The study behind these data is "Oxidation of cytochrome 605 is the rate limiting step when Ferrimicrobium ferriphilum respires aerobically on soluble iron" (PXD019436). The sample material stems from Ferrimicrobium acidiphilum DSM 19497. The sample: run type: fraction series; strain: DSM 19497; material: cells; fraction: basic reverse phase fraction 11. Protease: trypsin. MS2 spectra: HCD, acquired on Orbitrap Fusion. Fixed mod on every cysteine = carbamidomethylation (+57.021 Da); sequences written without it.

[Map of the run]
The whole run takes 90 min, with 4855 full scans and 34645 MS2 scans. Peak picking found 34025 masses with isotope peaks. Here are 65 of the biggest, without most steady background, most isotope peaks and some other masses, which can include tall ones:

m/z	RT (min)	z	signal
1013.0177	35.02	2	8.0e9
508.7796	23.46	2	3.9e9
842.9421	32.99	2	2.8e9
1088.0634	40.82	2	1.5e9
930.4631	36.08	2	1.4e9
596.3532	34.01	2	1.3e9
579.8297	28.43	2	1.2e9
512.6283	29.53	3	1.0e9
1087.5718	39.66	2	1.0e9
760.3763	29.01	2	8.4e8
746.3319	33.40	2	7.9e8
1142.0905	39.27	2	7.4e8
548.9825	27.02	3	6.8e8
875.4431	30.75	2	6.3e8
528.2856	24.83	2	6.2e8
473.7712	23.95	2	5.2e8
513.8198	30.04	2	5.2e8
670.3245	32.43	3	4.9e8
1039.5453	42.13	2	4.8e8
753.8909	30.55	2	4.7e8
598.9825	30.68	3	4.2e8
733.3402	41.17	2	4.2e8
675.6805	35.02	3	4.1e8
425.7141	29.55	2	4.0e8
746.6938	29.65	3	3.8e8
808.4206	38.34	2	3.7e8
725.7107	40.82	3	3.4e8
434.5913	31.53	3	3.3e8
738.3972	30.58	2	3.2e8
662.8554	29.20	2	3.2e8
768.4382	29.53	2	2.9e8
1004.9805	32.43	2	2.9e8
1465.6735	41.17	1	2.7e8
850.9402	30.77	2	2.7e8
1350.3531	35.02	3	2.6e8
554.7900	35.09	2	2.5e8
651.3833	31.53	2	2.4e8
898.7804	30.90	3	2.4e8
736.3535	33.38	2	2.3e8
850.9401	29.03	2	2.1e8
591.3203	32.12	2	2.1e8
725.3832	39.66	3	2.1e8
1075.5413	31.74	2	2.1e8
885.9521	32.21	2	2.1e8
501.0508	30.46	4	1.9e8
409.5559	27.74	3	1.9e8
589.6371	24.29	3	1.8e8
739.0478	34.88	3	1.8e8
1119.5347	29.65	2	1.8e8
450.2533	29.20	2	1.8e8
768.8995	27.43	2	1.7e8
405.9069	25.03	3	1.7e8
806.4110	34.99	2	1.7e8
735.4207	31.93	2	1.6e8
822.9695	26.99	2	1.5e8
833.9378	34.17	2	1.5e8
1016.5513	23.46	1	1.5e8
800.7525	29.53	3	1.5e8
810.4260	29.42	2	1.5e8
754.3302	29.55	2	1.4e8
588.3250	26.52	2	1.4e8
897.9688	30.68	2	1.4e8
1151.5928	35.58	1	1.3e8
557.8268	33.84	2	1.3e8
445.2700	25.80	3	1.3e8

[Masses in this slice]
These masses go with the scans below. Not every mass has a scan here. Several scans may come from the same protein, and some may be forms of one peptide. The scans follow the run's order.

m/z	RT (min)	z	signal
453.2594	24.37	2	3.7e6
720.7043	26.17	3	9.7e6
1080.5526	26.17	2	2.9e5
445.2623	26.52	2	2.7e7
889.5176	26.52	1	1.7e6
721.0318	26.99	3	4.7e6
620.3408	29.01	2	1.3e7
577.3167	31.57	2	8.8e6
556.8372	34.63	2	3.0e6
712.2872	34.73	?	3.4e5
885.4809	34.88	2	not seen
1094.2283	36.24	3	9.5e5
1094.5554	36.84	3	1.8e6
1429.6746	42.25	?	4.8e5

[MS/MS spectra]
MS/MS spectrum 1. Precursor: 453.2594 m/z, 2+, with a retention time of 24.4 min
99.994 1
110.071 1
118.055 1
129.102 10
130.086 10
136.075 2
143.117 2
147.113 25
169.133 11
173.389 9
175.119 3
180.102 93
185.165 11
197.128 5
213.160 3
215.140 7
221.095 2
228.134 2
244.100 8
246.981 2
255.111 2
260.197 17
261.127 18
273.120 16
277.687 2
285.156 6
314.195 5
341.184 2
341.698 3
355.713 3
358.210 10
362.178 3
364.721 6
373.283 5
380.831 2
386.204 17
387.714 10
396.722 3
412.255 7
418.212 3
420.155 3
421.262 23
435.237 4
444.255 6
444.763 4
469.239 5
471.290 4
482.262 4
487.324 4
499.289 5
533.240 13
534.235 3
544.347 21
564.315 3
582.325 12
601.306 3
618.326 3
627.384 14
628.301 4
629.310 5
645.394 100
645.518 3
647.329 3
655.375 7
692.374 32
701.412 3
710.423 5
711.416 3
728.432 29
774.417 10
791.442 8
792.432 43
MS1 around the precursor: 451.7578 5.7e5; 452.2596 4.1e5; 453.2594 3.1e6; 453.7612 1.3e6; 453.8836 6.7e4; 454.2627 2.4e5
Peptide: LM(+15.99)TGNILK
Confidence: very high
From: N,N-dimethylformamidase beta subunit-like C-terminal domain-containing protein (FEAC_25180, A0A0D8FRJ6)
Peak identities: 129.10 (y1-H2O+), 130.09 (y1-NH3+), 147.11 (y1+), 197.13 (b2-CH4SO+), 228.13 (internal NI), 255.11 (internal TGN-H2O), 260.20 (y2+), 261.13 (b2+), 273.12 (internal TGN), 285.16 (internal GNI), 314.20 (y6-H2O++), 362.18 (b3+), 364.72 (y7-CH4SO++), 373.28 (y3+), 386.20 (internal TGNI), 387.71 (y7-H2O++), 396.72 (y7++), 420.16 (internal M(+15.99)TGN), 421.26 (precursor-CH4SO++), 444.26 (precursor-H2O++), 469.24 (b5-CH4SO+), 487.32 (y4+), 533.24 (b5+), 544.35 (y5+), 582.33 (b6-CH4SO+), 627.38 (y6-H2O+), 645.39 (y6+), 728.43 (y7-CH4SO+), 774.42 (y7-H2O+), 792.43 (y7+)

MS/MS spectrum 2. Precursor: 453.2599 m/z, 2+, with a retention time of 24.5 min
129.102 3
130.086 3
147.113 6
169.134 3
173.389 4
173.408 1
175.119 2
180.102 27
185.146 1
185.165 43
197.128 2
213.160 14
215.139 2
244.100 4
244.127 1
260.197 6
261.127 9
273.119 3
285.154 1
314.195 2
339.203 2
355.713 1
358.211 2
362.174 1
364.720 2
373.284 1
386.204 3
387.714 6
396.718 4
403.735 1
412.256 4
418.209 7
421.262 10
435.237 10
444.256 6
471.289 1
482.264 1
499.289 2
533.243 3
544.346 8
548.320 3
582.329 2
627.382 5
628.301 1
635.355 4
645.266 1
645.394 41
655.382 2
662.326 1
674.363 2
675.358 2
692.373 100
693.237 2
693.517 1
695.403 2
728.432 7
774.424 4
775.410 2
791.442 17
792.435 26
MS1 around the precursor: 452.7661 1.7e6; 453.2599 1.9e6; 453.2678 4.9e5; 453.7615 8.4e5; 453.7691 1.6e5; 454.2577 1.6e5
Same precursor as scan 1 and at about the same time. Shared peaks include that scan's b5+, y1+, y2+, y3+, y5+, y6+, y7+ and y7++.
Peptide: LM(+15.99)TGNILK
Confidence: very high
From: N,N-dimethylformamidase beta subunit-like C-terminal domain-containing protein (FEAC_25180, A0A0D8FRJ6)
Peak identities: 129.10 (y1-H2O+), 130.09 (y1-NH3+), 147.11 (y1+), 197.13 (b2-CH4SO+), 260.20 (y2+), 261.13 (b2+), 273.12 (internal TGN), 285.15 (internal GNI), 314.20 (y6-H2O++), 362.17 (b3+), 364.72 (y7-CH4SO++), 373.28 (y3+), 386.20 (internal TGNI), 387.71 (y7-H2O++), 396.72 (y7++), 421.26 (precursor-CH4SO++), 444.26 (precursor-H2O++), 533.24 (b5+), 544.35 (y5+), 582.33 (b6-CH4SO+), 627.38 (y6-H2O+), 645.39 (y6+), 728.43 (y7-CH4SO+), 774.42 (y7-H2O+), 775.41 (y7-NH3+), 792.44 (y7+)
Probably co-isolated: IVGSIPYR, 2+, precursor 452.77. Ions: 175.12 (y1+), 213.16 (b2+), 435.24 (y3+), 548.32 (y4+), 635.36 (y5+), 692.37 (y6+), 791.44 (y7+)

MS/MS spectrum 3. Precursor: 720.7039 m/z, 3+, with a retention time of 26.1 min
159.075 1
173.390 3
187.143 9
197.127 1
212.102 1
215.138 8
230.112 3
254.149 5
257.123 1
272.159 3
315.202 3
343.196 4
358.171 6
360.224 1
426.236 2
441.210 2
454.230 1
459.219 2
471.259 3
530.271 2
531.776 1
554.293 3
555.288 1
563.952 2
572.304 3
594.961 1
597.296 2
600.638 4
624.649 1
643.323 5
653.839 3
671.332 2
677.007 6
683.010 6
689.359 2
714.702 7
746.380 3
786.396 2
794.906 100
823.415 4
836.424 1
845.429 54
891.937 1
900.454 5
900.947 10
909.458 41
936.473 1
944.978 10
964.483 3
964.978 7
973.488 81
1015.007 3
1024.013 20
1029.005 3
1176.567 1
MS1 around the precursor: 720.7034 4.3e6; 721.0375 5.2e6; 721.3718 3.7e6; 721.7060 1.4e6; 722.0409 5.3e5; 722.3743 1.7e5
Peptide: ITGAQTPNAIMGYTNRPQAR
Confidence: very high
From: N,N-dimethylformamidase beta subunit-like C-terminal domain-containing protein (FEAC_25180, A0A0D8FRJ6)
Peak identities: 159.08 (internal TG), 187.14 (a2+), 197.13 (b2-H2O+), 212.10 (internal PN), 215.14 (b2+), 230.11 (internal QT), 254.15 (b3-H2O+), 257.12 (internal GAQ), 272.16 (b3+), 315.20 (a4+), 343.20 (b4+), 358.17 (internal TGAQ), 441.21 (internal QTPN), 454.23 (b5-NH3+), 471.26 (b5+), 531.78 (y9++), 554.29 (b6-H2O+), 572.30 (b6+), 597.30 (y10++), 653.84 (y11++), 683.01 (y19+++), 689.36 (y12++), 714.70 (precursor-H2O+++), 746.38 (y13++), 786.40 (y14-NH3++), 794.91 (y14++), 836.42 (b9-H2O+), 845.43 (b16++), 900.45 (y16-H2O++), 900.95 (y16-NH3++), 909.46 (y16++), 936.47 (y17-NH3++), 944.98 (y17++), 964.48 (y18-H2O++), 964.98 (y18-NH3++), 973.49 (y18++), 1015.01 (y19-H2O++), 1024.01 (y19++), 1176.57 (y10-NH3+)

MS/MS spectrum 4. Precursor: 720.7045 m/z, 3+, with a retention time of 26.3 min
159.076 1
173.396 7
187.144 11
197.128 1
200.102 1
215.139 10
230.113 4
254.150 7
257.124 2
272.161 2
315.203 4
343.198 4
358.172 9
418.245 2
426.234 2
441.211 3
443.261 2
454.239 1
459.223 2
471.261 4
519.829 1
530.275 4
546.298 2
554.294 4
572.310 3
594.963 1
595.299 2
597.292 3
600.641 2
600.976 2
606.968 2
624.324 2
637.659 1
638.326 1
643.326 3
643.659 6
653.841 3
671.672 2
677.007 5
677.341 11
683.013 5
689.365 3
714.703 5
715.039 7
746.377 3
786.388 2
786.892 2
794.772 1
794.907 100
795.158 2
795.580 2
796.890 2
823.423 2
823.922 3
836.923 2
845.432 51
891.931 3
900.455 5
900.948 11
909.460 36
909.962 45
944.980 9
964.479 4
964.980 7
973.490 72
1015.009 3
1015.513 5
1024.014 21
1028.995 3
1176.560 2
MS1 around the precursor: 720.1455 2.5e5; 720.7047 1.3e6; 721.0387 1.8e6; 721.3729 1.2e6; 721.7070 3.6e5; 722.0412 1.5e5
Same precursor as scan 3 and at about the same time. Shared peaks include scan 3's y12++, y13++, y14++, y16++, y17++, y18++, y19++ and y19+++.
Peptide: ITGAQTPNAIMGYTNRPQAR
Confidence: very high
From: N,N-dimethylformamidase beta subunit-like C-terminal domain-containing protein (FEAC_25180, A0A0D8FRJ6)
Peak identities: 159.08 (internal TG), 187.14 (a2+), 197.13 (b2-H2O+), 200.10 (internal AQ), 215.14 (b2+), 230.11 (internal QT), 254.15 (b3-H2O+), 257.12 (internal GAQ), 272.16 (b3+), 315.20 (a4+), 343.20 (b4+), 358.17 (internal TGAQ), 441.21 (internal QTPN), 443.26 (a5+), 454.24 (y4-NH3+), 471.26 (b5+), 554.29 (b6-H2O+), 572.31 (b6+), 597.29 (y10++), 653.84 (y11++), 683.01 (y19+++), 689.37 (y12++), 714.70 (precursor-H2O+++), 715.04 (precursor-NH3+++), 746.38 (y13++), 786.39 (y14-NH3++), 786.89 (y14-NH3++ M+1), 794.91 (y14++), 845.43 (b16++), 900.46 (y16-H2O++), 900.95 (y16-NH3++), 909.46 (y16++), 909.96 (y16++ M+1), 944.98 (y17++), 964.48 (y18-H2O++), 964.98 (y18-NH3++), 973.49 (y18++), 1015.01 (y19-H2O++), 1015.51 (y19-NH3++), 1024.01 (y19++), 1176.56 (y10-NH3+)

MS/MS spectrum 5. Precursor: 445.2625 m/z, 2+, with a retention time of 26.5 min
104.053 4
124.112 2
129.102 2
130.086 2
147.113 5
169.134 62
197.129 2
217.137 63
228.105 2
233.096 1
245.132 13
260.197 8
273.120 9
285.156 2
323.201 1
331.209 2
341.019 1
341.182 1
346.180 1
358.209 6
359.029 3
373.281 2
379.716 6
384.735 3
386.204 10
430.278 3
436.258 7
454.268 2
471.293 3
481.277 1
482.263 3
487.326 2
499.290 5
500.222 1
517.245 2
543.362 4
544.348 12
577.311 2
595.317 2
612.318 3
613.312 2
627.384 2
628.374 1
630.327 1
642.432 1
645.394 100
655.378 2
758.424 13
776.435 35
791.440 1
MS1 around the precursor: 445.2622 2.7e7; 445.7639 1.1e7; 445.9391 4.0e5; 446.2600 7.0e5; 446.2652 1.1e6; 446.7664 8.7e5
Compared with scan 1, the neutral mass is about 15.99 Da lighter. Shared peaks include scan 1's y1+, y2+, y3+, y4+, y5+ and y6+. Moved by the same mass: that scan's b2+ to 245.13, b3+ to 346.18, b5+ to 517.25, y7+ to 776.44.
Peptide: LMTGNILK
Confidence: very high
From: N,N-dimethylformamidase beta subunit-like C-terminal domain-containing protein (FEAC_25180, A0A0D8FRJ6)
Peak identities: 104.05 (immonium M), 129.10 (y1-H2O+), 130.09 (y1-NH3+), 147.11 (y1+), 217.14 (a2+), 233.10 (internal MT), 245.13 (b2+), 260.20 (y2+), 273.12 (internal TGN), 285.16 (internal GNI), 323.20 (y6++), 346.18 (b3+), 373.28 (y3+), 379.72 (y7-H2O++), 386.20 (internal TGNI), 436.26 (precursor-H2O++), 487.33 (y4+), 500.22 (b5-NH3+), 517.25 (b5+), 544.35 (y5+), 612.32 (b6-H2O+), 627.38 (y6-H2O+), 630.33 (b6+), 645.39 (y6+), 758.42 (y7-H2O+), 776.44 (y7+)
Probably co-isolated: VHGVTTPVIVGVR, 3+, precursor 445.27. Ions: 331.21 (y3+), 430.28 (y4+), 543.36 (y5+), 595.32 (b6+), 642.43 (y6+), 791.44 (b8+)

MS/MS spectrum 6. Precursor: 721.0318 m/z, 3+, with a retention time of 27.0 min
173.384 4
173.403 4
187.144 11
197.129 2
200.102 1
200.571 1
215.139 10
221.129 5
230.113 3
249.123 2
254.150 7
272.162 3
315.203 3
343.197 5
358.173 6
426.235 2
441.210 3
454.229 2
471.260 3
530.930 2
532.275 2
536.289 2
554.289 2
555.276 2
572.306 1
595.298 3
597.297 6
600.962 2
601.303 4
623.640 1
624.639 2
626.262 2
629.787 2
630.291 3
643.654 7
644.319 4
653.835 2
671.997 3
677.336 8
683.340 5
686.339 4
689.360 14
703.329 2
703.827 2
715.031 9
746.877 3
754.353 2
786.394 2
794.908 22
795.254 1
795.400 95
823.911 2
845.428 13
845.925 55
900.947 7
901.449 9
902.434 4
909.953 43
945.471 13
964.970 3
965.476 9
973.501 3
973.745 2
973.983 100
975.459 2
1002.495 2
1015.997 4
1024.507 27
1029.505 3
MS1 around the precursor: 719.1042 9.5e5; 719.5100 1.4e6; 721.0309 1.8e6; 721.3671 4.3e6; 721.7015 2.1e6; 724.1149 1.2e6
Compared with scan 4, this peptide measures about 0.98 Da heavier. The peaks in common include scan 4's b2+, b3+, b4+, b5+, b6+, y10++, y11++ and y12++. Moved by the same mass, divided by the ion's charge: scan 4's b16++ to 845.93, y13++ to 746.88, y14++ to 795.40, y16++ to 909.95, y17++ to 945.47.
Peptide: ITGAQTPN(+0.98)AIMGYTNRPQAR
Confidence: very high
From: N,N-dimethylformamidase beta subunit-like C-terminal domain-containing protein (FEAC_25180, A0A0D8FRJ6)
Peak identities: 187.14 (a2+), 197.13 (b2-H2O+), 200.10 (internal AQ), 215.14 (b2+), 230.11 (internal QT), 254.15 (b3-H2O+), 272.16 (b3+), 315.20 (a4+), 343.20 (b4+), 358.17 (internal TGAQ), 454.23 (b5-NH3+), 471.26 (b5+), 555.28 (b6-NH3+), 572.31 (b6+), 597.30 (y10++), 653.84 (y11++), 683.34 (y19+++), 689.36 (y12++), 715.03 (precursor-H2O+++), 746.88 (y13++), 786.39 (y14-H2O++), 795.40 (y14++), 845.93 (b16++), 900.95 (y16-H2O++), 901.45 (y16-NH3++), 909.95 (y16++), 945.47 (y17++), 964.97 (y18-H2O++), 965.48 (y18-NH3++), 973.98 (y18++), 1016.00 (y19-NH3++), 1024.51 (y19++)

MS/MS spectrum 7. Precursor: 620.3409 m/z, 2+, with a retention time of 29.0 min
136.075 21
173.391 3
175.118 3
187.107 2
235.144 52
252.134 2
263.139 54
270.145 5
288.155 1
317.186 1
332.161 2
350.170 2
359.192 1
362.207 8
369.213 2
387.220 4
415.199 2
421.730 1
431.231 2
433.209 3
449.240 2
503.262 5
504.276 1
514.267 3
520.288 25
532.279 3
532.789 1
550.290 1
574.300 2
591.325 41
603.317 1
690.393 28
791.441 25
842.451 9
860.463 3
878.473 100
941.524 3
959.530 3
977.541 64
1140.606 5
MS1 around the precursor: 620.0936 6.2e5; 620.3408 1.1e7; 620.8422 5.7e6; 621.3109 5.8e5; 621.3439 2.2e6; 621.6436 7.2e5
Peptide: VYVSTVAPTFR
Confidence: very high
From: N,N-dimethylformamidase beta subunit-like C-terminal domain-containing protein (FEAC_25180, A0A0D8FRJ6)
Peak identities: 136.08 (immonium Y), 175.12 (y1+), 187.11 (internal VS), 235.14 (a2+), 252.13 (internal APT-H2O), 263.14 (b2+), 270.15 (internal APT), 288.16 (internal VST), 332.16 (internal YVS-H2O), 350.17 (internal YVS), 359.19 (internal STVA), 362.21 (b3+), 369.21 (internal TVAP), 387.22 (y7-H2O++), 431.23 (b4-H2O+), 449.24 (b4+), 503.26 (y4-NH3+), 520.29 (y4+), 532.28 (b5-H2O+), 550.29 (b5+), 574.30 (y5-NH3+), 591.33 (y5+), 690.39 (y6+), 791.44 (y7+), 860.46 (y8-H2O+), 878.47 (y8+), 959.53 (y9-H2O+), 977.54 (y9+), 1140.61 (y10+)

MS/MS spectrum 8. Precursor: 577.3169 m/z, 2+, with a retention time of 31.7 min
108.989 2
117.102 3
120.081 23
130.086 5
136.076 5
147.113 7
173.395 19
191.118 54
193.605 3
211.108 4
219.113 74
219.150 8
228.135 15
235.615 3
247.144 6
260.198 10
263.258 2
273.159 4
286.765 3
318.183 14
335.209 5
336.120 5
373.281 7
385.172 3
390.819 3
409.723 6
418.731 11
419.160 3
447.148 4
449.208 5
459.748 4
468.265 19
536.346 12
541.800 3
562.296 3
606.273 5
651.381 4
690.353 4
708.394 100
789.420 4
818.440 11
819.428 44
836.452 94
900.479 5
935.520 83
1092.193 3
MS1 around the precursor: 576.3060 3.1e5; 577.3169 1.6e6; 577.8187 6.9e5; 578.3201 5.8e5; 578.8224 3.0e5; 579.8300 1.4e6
Peptide: AFVQGDYLLK
Confidence: very high
From: N,N-dimethylformamidase beta subunit-like C-terminal domain-containing protein (FEAC_25180, A0A0D8FRJ6)
Peak identities: 120.08 (immonium F), 130.09 (y1-NH3+), 136.08 (immonium Y), 147.11 (y1+), 191.12 (a2+), 219.11 (b2+), 219.15 (internal FV-CO), 228.14 (internal VQ), 247.14 (internal FV), 260.20 (y2+), 318.18 (b3+), 336.12 (internal GDY), 373.28 (y3+), 409.72 (y7-H2O++), 418.73 (y7++), 449.21 (internal GDYL), 459.75 (y8-NH3++), 468.27 (y8++), 536.35 (y4+), 541.80 (y9++), 708.39 (y6+), 818.44 (y7-H2O+), 819.43 (y7-NH3+), 836.45 (y7+), 935.52 (y8+)

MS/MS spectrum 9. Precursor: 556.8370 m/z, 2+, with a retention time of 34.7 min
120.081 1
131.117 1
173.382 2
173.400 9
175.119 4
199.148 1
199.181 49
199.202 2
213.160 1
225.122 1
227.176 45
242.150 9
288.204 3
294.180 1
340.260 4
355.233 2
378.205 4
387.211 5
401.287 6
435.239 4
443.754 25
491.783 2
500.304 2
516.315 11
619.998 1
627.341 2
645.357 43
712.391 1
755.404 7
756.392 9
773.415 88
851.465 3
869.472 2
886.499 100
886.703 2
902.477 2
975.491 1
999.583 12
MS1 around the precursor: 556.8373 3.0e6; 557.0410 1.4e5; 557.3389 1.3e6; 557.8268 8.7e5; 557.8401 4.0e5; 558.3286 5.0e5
Peptide: LLIQEDLLR
Confidence: very high
From: Aliphatic sulfonates import ATP-binding protein SsuB (ssuB, A0A0D8FTK3)
Peak identities: 175.12 (y1+), 199.18 (a2+), 227.18 (b2+), 242.15 (internal IQ), 288.20 (y2+), 340.26 (b3+), 355.23 (internal LIQ), 378.21 (y6-H2O++), 387.21 (y6++), 401.29 (y3+), 435.24 (y7-NH3++), 443.75 (y7++), 491.78 (y8-NH3++), 516.32 (y4+), 627.34 (y5-H2O+), 645.36 (y5+), 712.39 (b6+), 755.40 (y6-H2O+), 756.39 (y6-NH3+), 773.42 (y6+), 869.47 (y7-NH3+), 886.50 (y7+), 999.58 (y8+)

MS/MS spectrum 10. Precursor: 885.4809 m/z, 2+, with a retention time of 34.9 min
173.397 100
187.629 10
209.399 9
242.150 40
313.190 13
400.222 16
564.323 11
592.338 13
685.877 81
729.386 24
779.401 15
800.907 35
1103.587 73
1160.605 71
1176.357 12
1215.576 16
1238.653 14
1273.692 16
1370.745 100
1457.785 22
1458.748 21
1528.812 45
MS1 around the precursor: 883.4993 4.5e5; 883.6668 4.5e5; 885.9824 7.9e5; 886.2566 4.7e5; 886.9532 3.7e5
Peptide: LQASPLGPNLEVVNYR
Confidence: high
From: N,N-dimethylformamidase beta subunit-like C-terminal domain-containing protein (FEAC_25180, A0A0D8FRJ6)
Peak identities: 242.15 (b2+), 313.19 (b3+), 400.22 (b4+), 685.88 (y12++), 729.39 (y13++), 779.40 (y6+), 1103.59 (y9+), 1160.61 (y10+), 1273.69 (y11+), 1370.75 (y12+), 1457.79 (y13+), 1528.81 (y14+)

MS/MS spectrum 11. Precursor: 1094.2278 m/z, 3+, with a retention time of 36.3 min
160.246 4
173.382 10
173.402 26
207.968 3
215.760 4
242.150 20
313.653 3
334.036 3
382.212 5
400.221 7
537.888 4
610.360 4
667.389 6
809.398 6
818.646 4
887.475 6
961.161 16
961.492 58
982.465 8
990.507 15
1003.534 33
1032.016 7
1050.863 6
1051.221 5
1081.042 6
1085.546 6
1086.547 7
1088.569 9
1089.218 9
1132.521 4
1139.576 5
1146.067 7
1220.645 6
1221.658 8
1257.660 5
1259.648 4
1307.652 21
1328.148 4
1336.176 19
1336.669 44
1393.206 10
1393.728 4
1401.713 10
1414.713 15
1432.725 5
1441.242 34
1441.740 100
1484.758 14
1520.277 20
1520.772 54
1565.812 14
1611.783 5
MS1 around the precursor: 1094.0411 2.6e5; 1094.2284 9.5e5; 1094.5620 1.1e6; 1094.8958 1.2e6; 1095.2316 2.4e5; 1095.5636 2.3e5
Against scan 10, this peptide measures about 1510.71 Da heavier. Recurring here: scan 10's b2+ and b4+. Shifted by that mass, divided by the ion's charge: scan 10's y12++ to 1441.24 (y26++ here), y13++ to 1484.76 (y27++ here).
Peptide: LQASPLGPNLEVVNYRDPQADPLYGVNNAR
Confidence: high
From: N,N-dimethylformamidase beta subunit-like C-terminal domain-containing protein (FEAC_25180, A0A0D8FRJ6)
Peak identities: 242.15 (b2+), 382.21 (b4-H2O+), 400.22 (b4+), 610.36 (b6+), 667.39 (b7+), 1003.53 (y9+), 1081.04 (y19++), 1088.57 (precursor-NH3+++), 1139.58 (b21++), 1307.65 (y23++), 1336.18 (y24++), 1336.67 (y24++ M+1), 1414.71 (y13+), 1432.73 (y26-NH3++), 1441.24 (y26++), 1441.74 (y26++ M+1), 1484.76 (y27++), 1520.28 (y28++), 1520.77 (y28++ M+1)

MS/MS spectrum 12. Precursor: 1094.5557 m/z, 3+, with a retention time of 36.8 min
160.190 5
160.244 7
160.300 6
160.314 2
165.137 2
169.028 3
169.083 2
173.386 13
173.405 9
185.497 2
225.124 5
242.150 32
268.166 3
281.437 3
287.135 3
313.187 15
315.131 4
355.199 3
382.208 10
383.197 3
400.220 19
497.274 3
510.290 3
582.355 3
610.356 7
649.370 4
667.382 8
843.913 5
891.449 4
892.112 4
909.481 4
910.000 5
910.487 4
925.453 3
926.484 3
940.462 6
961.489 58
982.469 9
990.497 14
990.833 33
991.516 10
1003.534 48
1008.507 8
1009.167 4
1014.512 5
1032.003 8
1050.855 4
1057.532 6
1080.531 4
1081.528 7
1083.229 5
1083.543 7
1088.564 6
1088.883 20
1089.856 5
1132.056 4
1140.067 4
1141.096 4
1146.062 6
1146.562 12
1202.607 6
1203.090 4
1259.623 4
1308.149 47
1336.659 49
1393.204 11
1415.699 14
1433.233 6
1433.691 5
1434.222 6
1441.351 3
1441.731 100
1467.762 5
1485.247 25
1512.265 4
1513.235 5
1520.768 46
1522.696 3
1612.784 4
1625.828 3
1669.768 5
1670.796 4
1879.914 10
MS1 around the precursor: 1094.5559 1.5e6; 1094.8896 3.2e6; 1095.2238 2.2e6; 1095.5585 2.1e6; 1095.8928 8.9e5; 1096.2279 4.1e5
Compared with scan 11, this peptide measures about 0.98 Da heavier. Shared peaks include scan 11's b2+, b4+, b6+, b7+ and y9+. Moved by the same mass, divided by the ion's charge: scan 11's b21++ to 1140.07, y13+ to 1415.70, y19++ to 1081.53, y23++ to 1308.15, y24++ to 1336.66.
Peptide: LQASPLGPNLEVVNYRDPQ(+0.98)ADPLYGVNNAR
Confidence: high
From: N,N-dimethylformamidase beta subunit-like C-terminal domain-containing protein (FEAC_25180, A0A0D8FRJ6)
Peak identities: 225.12 (b2-NH3+), 242.15 (b2+), 268.17 (internal PLG), 287.14 (internal QAS), 313.19 (b3+), 355.20 (internal SPLG), 382.21 (b4-H2O+), 383.20 (b4-NH3+), 400.22 (b4+), 497.27 (b5+), 610.36 (b6+), 649.37 (b7-H2O+), 667.38 (b7+), 843.91 (y15++), 925.45 (y16++), 982.47 (y17++), 990.50 (y27+++), 990.83 (y27+++ M+1), 1003.53 (y9+), 1032.00 (y18++), 1081.53 (y19++), 1088.56 (precursor-H2O+++), 1088.88 (precursor-NH3+++), 1140.07 (b21++), 1146.06 (y20++), 1146.56 (y20++ M+1), 1202.61 (y21++), 1259.62 (y22++), 1308.15 (y23++), 1336.66 (y24++), 1393.20 (y25++), 1415.70 (y13+), 1441.73 (y26++), 1485.25 (y27++), 1512.27 (y28-NH3++), 1520.77 (y28++)

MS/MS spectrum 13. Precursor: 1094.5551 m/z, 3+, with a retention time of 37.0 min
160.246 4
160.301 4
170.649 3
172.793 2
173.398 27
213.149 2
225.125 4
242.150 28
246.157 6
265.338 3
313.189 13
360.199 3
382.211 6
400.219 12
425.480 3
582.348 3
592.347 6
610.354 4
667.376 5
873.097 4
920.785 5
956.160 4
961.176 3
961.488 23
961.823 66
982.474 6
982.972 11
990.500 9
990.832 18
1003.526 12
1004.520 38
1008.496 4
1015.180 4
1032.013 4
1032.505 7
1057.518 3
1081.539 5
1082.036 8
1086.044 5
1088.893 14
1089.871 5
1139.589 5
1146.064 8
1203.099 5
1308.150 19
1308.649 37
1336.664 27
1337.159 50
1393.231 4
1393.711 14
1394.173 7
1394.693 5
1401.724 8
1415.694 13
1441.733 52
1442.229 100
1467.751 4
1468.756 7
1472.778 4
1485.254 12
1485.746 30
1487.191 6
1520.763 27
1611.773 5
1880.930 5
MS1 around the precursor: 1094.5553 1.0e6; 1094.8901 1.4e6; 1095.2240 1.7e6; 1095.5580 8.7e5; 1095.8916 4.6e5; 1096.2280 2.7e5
Same precursor as scan 12 and at about the same time. A modification may sit on another residue here, which would move the fragments between the two sites. Shared peaks include scan 12's y19++, y20++, y23++, y24++, y26++, y27++, y27+++ and y28++.
Peptide: LQASPLGPNLEVVNYRDPQADPLYGVN(+0.98)NAR
Confidence: moderate
Next best: LQASPLGPNLEVVNYRDPQADPLYGVNN(+0.98)AR (very low)
The site of the modification is ambiguous.
From: N,N-dimethylformamidase beta subunit-like C-terminal domain-containing protein (FEAC_25180, A0A0D8FRJ6), if the peptide is right
Peak identities (best match): 225.13 (b2-NH3+), 242.15 (b2+), 246.16 (y2+), 313.19 (b3+), 360.20 (y3+), 382.21 (b4-H2O+), 400.22 (b4+), 592.35 (b6-H2O+), 610.35 (b6+), 667.38 (b7+), 982.47 (y17++), 982.97 (y17++ M+1), 990.50 (y27+++), 990.83 (y27+++ M+1), 1004.52 (y9+), 1032.01 (y18++), 1032.51 (y18++ M+1), 1081.54 (y19++), 1082.04 (y19++ M+1), 1088.89 (precursor-NH3+++), 1139.59 (b21++), 1146.06 (y20++), 1308.15 (y23++), 1308.65 (y23++ M+1), 1336.66 (y24++), 1337.16 (y24++ M+1), 1415.69 (y13+), 1441.73 (y26++), 1442.23 (y26++ M+1), 1485.25 (y27++), 1485.75 (y27++ M+1), 1520.76 (y28++)

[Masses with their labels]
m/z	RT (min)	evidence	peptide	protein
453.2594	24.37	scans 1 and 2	LM(+15.99)TGNILK	N,N-dimethylformamidase beta subunit-like C-terminal domain-containing protein (A0A0D8FRJ6)
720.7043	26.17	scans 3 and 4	ITGAQTPNAIMGYTNRPQAR	N,N-dimethylformamidase beta subunit-like C-terminal domain-containing protein (A0A0D8FRJ6)
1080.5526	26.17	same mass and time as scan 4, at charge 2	ITGAQTPNAIMGYTNRPQAR	N,N-dimethylformamidase beta subunit-like C-terminal domain-containing protein (A0A0D8FRJ6)
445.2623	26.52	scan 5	LMTGNILK	N,N-dimethylformamidase beta subunit-like C-terminal domain-containing protein (A0A0D8FRJ6)
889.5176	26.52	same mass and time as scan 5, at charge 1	LMTGNILK	N,N-dimethylformamidase beta subunit-like C-terminal domain-containing protein (A0A0D8FRJ6)
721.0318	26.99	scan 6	ITGAQTPN(+0.98)AIMGYTNRPQAR	N,N-dimethylformamidase beta subunit-like C-terminal domain-containing protein (A0A0D8FRJ6)
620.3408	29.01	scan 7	VYVSTVAPTFR	N,N-dimethylformamidase beta subunit-like C-terminal domain-containing protein (A0A0D8FRJ6)
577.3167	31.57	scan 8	AFVQGDYLLK	N,N-dimethylformamidase beta subunit-like C-terminal domain-containing protein (A0A0D8FRJ6)
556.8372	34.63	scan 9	LLIQEDLLR	ssuB
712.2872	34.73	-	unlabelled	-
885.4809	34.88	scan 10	LQASPLGPNLEVVNYR	N,N-dimethylformamidase beta subunit-like C-terminal domain-containing protein (A0A0D8FRJ6)
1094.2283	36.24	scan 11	LQASPLGPNLEVVNYRDPQADPLYGVNNAR	N,N-dimethylformamidase beta subunit-like C-terminal domain-containing protein (A0A0D8FRJ6)
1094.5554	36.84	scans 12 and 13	LQASPLGPNLEVVNYRDPQ(+0.98)ADPLYGVNNAR	N,N-dimethylformamidase beta subunit-like C-terminal domain-containing protein (A0A0D8FRJ6)
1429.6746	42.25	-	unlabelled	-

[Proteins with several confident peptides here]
- Scans 1, 2, 3, 4, 5, 6, 7, 8, 10, 11 and 12: 6 peptides of N,N-dimethylformamidase beta subunit-like C-terminal domain-containing protein (FEAC_25180, A0A0D8FRJ6). These scans cover residues 88-107, 114-124, 179-188, 346-375 and 513-520 of its 542 residues. Scan 13 may belong here too.